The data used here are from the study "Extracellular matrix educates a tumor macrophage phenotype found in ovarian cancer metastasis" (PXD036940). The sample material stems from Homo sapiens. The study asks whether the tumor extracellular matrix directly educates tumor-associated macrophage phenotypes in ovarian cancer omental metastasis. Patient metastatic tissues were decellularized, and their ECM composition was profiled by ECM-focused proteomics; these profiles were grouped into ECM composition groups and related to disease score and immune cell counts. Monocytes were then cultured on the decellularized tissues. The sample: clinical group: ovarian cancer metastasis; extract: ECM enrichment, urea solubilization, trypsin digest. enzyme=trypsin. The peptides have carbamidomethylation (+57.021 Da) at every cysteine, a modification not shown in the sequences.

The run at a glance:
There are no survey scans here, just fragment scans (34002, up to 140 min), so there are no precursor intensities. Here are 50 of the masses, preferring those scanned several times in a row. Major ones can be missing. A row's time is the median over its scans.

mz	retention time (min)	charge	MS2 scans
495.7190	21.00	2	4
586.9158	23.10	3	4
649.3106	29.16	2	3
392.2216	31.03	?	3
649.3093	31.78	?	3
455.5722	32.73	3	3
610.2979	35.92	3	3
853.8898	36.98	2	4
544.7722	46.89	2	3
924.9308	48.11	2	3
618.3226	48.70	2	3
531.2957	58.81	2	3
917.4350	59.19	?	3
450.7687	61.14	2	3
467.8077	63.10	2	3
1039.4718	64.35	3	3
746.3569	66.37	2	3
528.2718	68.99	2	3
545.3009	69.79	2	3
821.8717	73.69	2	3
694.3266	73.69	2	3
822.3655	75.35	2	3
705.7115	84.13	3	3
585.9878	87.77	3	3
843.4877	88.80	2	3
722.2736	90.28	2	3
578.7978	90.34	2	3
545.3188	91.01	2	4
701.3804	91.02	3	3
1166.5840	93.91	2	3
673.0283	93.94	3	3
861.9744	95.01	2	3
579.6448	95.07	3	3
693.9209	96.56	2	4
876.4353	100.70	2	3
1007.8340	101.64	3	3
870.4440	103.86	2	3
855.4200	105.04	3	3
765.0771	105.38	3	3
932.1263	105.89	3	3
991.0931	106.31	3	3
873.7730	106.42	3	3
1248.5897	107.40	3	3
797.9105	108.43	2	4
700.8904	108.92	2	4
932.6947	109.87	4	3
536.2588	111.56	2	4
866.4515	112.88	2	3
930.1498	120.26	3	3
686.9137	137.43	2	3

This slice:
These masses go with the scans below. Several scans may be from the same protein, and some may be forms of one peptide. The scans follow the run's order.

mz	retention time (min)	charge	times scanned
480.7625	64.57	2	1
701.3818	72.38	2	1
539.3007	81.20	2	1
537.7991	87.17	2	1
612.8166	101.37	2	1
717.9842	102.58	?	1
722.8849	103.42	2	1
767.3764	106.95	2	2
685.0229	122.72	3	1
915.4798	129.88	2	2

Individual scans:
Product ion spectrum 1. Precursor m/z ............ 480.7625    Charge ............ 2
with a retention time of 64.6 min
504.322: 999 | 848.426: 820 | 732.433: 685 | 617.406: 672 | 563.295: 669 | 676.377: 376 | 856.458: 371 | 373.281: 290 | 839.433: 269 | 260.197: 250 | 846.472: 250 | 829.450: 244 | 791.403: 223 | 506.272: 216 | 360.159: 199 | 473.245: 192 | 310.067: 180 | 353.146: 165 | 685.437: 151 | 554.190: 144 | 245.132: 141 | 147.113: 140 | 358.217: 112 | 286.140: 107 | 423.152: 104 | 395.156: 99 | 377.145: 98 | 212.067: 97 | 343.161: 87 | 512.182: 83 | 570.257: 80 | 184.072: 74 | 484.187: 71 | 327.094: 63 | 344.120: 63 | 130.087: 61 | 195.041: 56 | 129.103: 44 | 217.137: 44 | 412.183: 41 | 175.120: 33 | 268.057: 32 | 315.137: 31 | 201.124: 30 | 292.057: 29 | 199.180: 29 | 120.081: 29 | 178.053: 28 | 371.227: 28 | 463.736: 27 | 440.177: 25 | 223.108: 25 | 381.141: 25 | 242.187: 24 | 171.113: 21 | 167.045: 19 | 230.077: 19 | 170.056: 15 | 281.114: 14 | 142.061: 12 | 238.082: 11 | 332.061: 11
Best hit: NNDIMLIK
Estimated probability: 99%
Annotated peaks: 129.10 [y1-H2O] | 130.09 [y1-NH3] | 147.11 [y1] | 212.07 [b2-NH3] | 217.14 [internal IM-CO] | 230.08 [internal ND] | 242.19 [y2-H2O] | 245.13 [internal IM] | 260.20 [y2] | 327.09 [b3-NH3] | 343.16 [internal NDI] | 344.12 [b3] | 358.22 [internal IML] | 360.16 [internal DIM] | 373.28 [y3] | 440.18 [b4-NH3] | 473.25 [internal DIML] | 504.32 [y4] | 617.41 [y5] | 732.43 [y6] | 829.45 [y7-NH3] | 846.47 [y7]

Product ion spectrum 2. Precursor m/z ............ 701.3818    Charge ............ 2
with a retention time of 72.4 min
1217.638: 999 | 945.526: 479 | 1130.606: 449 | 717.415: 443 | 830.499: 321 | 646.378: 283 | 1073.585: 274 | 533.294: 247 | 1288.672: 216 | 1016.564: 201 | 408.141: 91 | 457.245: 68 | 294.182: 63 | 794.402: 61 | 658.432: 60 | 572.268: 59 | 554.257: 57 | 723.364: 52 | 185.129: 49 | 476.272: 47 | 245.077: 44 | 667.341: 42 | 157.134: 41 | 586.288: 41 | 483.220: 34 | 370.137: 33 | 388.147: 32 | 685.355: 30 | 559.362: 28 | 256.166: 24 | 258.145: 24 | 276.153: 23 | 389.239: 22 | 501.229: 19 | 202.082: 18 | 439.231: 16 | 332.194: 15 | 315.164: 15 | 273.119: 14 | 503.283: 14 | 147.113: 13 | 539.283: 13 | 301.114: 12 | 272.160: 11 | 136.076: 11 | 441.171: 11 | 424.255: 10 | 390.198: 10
Best hit: LASGGADLALGSIEK
Estimated probability: 99%
Annotated peaks: 147.11 [y1] | 157.13 [a2] | 185.13 [b2] | 202.08 [internal SGG] | 258.15 [y2-H2O] | 272.16 [b3] | 273.12 [internal ASGG] | 276.15 [y2] | 301.11 [internal GGAD] | 389.24 [y3] | 439.23 [b6-H2O] | 457.25 [b6] | 476.27 [y4] | 533.29 [y5] | 554.26 [b7-H2O] | 572.27 [b7] | 646.38 [y6] | 667.34 [b8-H2O] | 685.36 [b8] | 717.42 [y7] | 830.50 [y8] | 945.53 [y9] | 1016.56 [y10] | 1073.59 [y11] | 1130.61 [y12] | 1217.64 [y13] | 1288.67 [y14]

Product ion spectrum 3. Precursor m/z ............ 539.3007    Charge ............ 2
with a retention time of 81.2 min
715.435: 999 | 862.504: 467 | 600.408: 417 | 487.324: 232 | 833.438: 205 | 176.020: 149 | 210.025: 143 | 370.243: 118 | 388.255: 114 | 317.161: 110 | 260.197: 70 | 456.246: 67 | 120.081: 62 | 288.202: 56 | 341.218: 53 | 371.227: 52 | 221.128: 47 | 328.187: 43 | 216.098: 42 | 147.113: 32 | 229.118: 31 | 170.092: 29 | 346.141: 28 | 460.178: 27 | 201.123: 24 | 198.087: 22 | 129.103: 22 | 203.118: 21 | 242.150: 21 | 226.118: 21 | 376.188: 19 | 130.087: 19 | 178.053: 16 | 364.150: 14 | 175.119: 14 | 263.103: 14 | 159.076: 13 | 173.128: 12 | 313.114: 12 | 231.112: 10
Best hit: GGTFDLVQLK
Estimated probability: 99%
Annotated peaks: 120.08 [immonium F] | 129.10 [y1-H2O] | 130.09 [y1-NH3] | 147.11 [y1] | 159.08 [internal GT] | 198.09 [b3-H2O] | 201.12 [internal DL-CO] | 216.10 [b3] | 229.12 [internal DL] | 242.15 [internal QL] | 260.20 [y2] | 263.10 [internal FD] | 328.19 [internal DLV] | 341.22 [internal LVQ] | 346.14 [internal TFD-H2O] | 364.15 [internal TFD] | 370.24 [y3-H2O] | 371.23 [y3-NH3] | 376.19 [internal FDL] | 388.26 [y3] | 456.25 [internal DLVQ] | 460.18 [b5-H2O] | 487.32 [y4] | 600.41 [y5] | 715.44 [y6] | 862.50 [y7]

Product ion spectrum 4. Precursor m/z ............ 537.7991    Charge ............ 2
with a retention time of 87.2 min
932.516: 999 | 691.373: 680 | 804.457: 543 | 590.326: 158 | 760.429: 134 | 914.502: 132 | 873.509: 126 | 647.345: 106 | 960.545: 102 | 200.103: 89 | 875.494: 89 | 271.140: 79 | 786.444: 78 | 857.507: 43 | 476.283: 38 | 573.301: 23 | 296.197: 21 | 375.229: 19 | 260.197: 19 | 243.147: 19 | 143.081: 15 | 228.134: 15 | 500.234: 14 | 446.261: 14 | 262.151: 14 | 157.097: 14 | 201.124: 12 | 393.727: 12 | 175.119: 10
Best hit: [Carbamyl]-VGALTNTLSR
Estimated probability: 85%
Annotated peaks: 143.08 [b1] | 175.12 [y1] | 200.10 [b2] | 201.12 [internal LS] | 243.15 [a3] | 262.15 [y2] | 271.14 [b3] | 393.73 [y7-H2O++] | 476.28 [y4] | 573.30 [y5-NH3] | 590.33 [y5] | 691.37 [y6] | 786.44 [y7-H2O] | 804.46 [y7] | 875.49 [y8] | 914.50 [y9-H2O] | 932.52 [y9]

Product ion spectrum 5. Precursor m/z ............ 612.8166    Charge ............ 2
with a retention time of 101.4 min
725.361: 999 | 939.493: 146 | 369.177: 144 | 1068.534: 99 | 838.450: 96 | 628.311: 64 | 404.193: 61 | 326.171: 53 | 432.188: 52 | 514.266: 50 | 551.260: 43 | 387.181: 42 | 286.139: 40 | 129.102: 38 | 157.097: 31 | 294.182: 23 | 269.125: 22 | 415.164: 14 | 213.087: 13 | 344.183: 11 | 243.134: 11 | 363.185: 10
Best hit: [Carbamyl]-IETIPNGYFK
Estimated probability: 85%
Annotated peaks: 129.10 [a1] | 157.10 [b1] | 269.13 [internal PNG] | 286.14 [b2] | 294.18 [y2] | 326.17 [internal ETI-H2O] | 344.18 [internal ETI] | 363.19 [y6++] | 369.18 [b3-H2O] | 432.19 [internal PNGY] | 514.27 [y4] | 628.31 [y5] | 725.36 [y6] | 838.45 [y7] | 939.49 [y8] | 1068.53 [y9]

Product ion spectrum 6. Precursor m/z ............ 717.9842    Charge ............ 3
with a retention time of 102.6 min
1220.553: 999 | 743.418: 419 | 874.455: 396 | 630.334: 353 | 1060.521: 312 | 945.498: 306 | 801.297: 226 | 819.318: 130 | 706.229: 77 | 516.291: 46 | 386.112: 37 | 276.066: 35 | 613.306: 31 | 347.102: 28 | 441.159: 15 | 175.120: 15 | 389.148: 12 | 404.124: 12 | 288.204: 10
Best hit: ECNMGNLICDAMINNNLR
Estimated probability: 99%
Annotated peaks: 175.12 [y1] | 276.07 [internal CD] | 288.20 [y2] | 347.10 [internal CDA] | 386.11 [b3-H2O] | 389.15 [internal ICD] | 404.12 [b3] | 516.29 [y4] | 613.31 [y5-NH3] | 630.33 [y5] | 706.23 [b6] | 743.42 [y6] | 801.30 [b7-H2O] | 819.32 [b7] | 874.46 [y7] | 945.50 [y8] | 1060.52 [y9] | 1220.55 [y10]

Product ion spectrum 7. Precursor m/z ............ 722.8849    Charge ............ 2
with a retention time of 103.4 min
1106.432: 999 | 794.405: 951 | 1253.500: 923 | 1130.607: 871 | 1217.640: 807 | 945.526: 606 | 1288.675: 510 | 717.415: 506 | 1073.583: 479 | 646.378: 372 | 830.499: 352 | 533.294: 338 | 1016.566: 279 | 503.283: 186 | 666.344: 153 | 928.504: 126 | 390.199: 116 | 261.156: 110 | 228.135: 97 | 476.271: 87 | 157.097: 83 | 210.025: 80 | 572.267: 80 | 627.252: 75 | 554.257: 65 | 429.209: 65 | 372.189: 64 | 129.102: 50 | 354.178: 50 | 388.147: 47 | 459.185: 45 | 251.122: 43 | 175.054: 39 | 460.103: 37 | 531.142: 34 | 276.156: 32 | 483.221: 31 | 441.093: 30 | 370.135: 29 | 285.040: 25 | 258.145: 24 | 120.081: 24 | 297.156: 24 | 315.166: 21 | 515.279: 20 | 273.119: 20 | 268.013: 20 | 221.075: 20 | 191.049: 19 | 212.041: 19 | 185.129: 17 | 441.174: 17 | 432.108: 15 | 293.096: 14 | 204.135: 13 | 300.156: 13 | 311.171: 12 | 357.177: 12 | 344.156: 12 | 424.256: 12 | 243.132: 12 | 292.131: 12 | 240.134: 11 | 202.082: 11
Relative to scan 2, the neutral mass is about 43.01 Da heavier. Recurring here: scan 2's y7, y8, y9, y10, y11, y12, y13 and y14. Shifted by that mass: scan 2's b2 to 228.14, b3 to 315.17.
Best hit: [Carbamyl]-LASGGADLALGSIEK
Estimated probability: 80%
Annotated peaks: 129.10 [a1] | 157.10 [b1] | 185.13 [internal LA] | 202.08 [internal SGG] | 228.14 [b2] | 243.13 [internal IE] | 258.15 [y2-H2O] | 273.12 [internal ASGG] | 276.16 [y2] | 297.16 [b3-H2O] | 300.16 [internal ADL] | 315.17 [b3] | 354.18 [b4-H2O] | 357.18 [internal GADL] | 372.19 [b4] | 429.21 [b5] | 476.27 [y4] | 515.28 [y5-H2O] | 533.29 [y5] | 646.38 [y6] | 717.42 [y7] | 830.50 [y8] | 928.50 [y9-NH3] | 945.53 [y9] | 1016.57 [y10] | 1073.58 [y11] | 1130.61 [y12] | 1217.64 [y13] | 1288.68 [y14]

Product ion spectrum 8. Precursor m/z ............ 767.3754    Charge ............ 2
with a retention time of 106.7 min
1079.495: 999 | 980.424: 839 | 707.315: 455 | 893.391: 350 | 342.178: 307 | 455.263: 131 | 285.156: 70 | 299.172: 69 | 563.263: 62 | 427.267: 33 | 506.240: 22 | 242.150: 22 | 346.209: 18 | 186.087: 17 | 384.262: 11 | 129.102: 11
Best hit: [Carbamyl]-LQGIVSWGSGCAQK
Estimated probability: 90%
Annotated peaks: 129.10 [a1] | 186.09 [internal QG] | 285.16 [b2] | 299.17 [internal QGI] | 342.18 [b3] | 346.21 [y3] | 427.27 [a4] | 455.26 [b4] | 506.24 [y4] | 563.26 [y5] | 707.32 [y7] | 893.39 [y8] | 980.42 [y9] | 1079.50 [y10]

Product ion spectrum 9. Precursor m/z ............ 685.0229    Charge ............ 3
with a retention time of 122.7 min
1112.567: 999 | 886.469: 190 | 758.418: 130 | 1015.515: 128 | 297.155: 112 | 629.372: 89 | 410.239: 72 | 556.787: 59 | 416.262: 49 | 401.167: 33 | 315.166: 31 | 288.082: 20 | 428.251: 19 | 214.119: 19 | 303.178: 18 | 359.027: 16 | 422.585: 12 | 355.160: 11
Best hit: [Carbamyl]-GLTLLDGDLPEQENVLQR
Estimated probability: 85%
Annotated peaks: 214.12 [b2] | 288.08 [internal DGD] | 297.16 [b3-H2O] | 303.18 [y2] | 315.17 [b3] | 355.16 [internal PEQ] | 401.17 [internal LDGD] | 410.24 [b4-H2O] | 416.26 [y3] | 428.25 [b4] | 556.79 [y9++] | 629.37 [y5] | 758.42 [y6] | 886.47 [y7] | 1015.52 [y8] | 1112.57 [y9]

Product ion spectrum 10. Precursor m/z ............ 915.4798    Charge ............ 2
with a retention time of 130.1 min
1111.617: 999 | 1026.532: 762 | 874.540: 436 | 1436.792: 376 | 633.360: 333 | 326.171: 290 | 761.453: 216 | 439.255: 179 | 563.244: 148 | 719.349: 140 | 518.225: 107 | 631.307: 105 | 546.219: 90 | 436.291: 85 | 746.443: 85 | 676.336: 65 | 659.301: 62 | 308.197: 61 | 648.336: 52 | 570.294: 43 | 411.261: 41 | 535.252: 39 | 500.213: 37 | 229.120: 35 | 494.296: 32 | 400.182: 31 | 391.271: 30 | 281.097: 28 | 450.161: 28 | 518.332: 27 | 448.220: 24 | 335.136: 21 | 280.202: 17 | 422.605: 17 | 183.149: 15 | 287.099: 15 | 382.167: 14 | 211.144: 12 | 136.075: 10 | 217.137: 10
Best hit: LDGNYLKPPIPLDLMM
Estimated probability: 99%
Annotated peaks: 136.08 [immonium Y] | 183.15 [internal PI-CO] | 211.14 [internal PI] | 229.12 [b2] | 281.10 [y2] | 287.10 [internal DGN] | 308.20 [internal PPI] | 326.17 [internal PLD] | 335.14 [internal GNY] | 382.17 [b4-H2O] | 400.18 [b4] | 436.29 [internal LKPP] | 439.26 [internal IPLD] | 448.22 [internal GNYL] | 450.16 [internal DGNY] | 518.33 [internal PPIPL] | 535.25 [a5] | 546.22 [b5-NH3] | 563.24 [b5] | 570.29 [internal PLDLM] | 633.36 [internal PPIPLD] | 648.34 [a6] | 659.30 [b6-NH3] | 676.34 [b6] | 719.35 [y6] | 1026.53 [y9] | 1111.62 [b10] | 1436.79 [b13]

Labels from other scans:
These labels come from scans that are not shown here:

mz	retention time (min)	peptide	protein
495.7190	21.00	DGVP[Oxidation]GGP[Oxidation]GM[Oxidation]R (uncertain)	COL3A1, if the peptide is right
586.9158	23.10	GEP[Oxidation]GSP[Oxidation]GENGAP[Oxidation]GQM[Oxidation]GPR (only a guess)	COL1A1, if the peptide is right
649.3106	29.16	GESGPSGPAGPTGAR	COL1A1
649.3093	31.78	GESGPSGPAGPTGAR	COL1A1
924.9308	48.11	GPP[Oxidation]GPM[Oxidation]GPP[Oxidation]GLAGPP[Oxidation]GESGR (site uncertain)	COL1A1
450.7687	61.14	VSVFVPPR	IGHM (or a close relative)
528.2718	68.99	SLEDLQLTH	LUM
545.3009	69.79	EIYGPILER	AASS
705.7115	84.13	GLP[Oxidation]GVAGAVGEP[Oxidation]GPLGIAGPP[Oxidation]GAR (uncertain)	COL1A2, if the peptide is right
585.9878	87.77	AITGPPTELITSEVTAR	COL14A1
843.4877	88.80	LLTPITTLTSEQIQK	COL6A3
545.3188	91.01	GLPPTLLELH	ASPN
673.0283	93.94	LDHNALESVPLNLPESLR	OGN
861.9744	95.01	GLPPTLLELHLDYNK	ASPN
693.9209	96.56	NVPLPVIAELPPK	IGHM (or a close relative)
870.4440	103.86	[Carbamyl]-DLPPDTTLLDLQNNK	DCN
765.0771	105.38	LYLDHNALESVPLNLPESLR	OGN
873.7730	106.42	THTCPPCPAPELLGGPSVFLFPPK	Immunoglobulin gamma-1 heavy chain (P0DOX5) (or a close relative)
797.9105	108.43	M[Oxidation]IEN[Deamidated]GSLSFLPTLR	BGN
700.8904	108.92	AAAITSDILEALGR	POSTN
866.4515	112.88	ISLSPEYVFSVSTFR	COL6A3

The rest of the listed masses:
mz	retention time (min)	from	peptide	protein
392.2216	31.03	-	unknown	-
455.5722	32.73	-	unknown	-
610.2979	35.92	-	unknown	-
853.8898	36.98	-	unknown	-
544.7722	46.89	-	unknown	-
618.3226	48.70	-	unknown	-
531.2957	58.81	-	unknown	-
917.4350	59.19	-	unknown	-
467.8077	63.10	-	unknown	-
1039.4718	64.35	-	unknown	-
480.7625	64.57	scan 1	NNDIMLIK	PRSS1 of Bos taurus (or a close relative), a contaminant
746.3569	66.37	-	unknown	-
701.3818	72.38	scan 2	LASGGADLALGSIEK	PLIN1
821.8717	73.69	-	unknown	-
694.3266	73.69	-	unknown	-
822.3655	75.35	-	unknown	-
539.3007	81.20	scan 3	GGTFDLVQLK	NT5E
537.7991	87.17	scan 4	[Carbamyl]-VGALTNTLSR	PLIN1
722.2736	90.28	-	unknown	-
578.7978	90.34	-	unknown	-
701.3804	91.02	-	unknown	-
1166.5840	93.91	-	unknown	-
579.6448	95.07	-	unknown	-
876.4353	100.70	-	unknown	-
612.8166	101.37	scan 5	[Carbamyl]-IETIPNGYFK	PRELP
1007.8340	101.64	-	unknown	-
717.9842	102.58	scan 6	ECNMGNLICDAMINNNLR	NT5E
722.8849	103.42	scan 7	[Carbamyl]-LASGGADLALGSIEK (uncertain)	PLIN1, if the peptide is right
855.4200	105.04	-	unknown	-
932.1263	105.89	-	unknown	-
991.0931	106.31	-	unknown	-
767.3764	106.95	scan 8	[Carbamyl]-LQGIVSWGSGCAQK	PRSS1 of Bos taurus, a contaminant
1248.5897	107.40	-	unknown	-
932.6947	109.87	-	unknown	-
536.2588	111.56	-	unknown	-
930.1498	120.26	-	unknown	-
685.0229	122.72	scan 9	[Carbamyl]-GLTLLDGDLPEQENVLQR	PLIN1
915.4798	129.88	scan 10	LDGNYLKPPIPLDLMM	PRELP
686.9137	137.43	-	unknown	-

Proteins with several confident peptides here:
- Scans 1 and 8: 2 peptides of Serine protease 1 (PRSS1, P00760, Bos taurus), a common contaminant. These scans cover residues 105-112 and 210-223 of its 246 residues. 1 of the peptides could also come from a close relative.
- Scans 2, 4 and 9: 3 peptides of Perilipin-1 (PLIN1, O60240). These scans cover residues 6-23, 172-186 and 222-231 of its 522 residues. Scan 7 may belong here too.
- Scans 3 and 6: 2 peptides of 5'-nucleotidase (NT5E, P21589). These scans cover residues 357-374 and 418-427 of its 574 residues.
- Scans 5 and 10: 2 peptides of Prolargin (PRELP, P51888). These scans cover residues 254-263 and 357-372 of its 382 residues.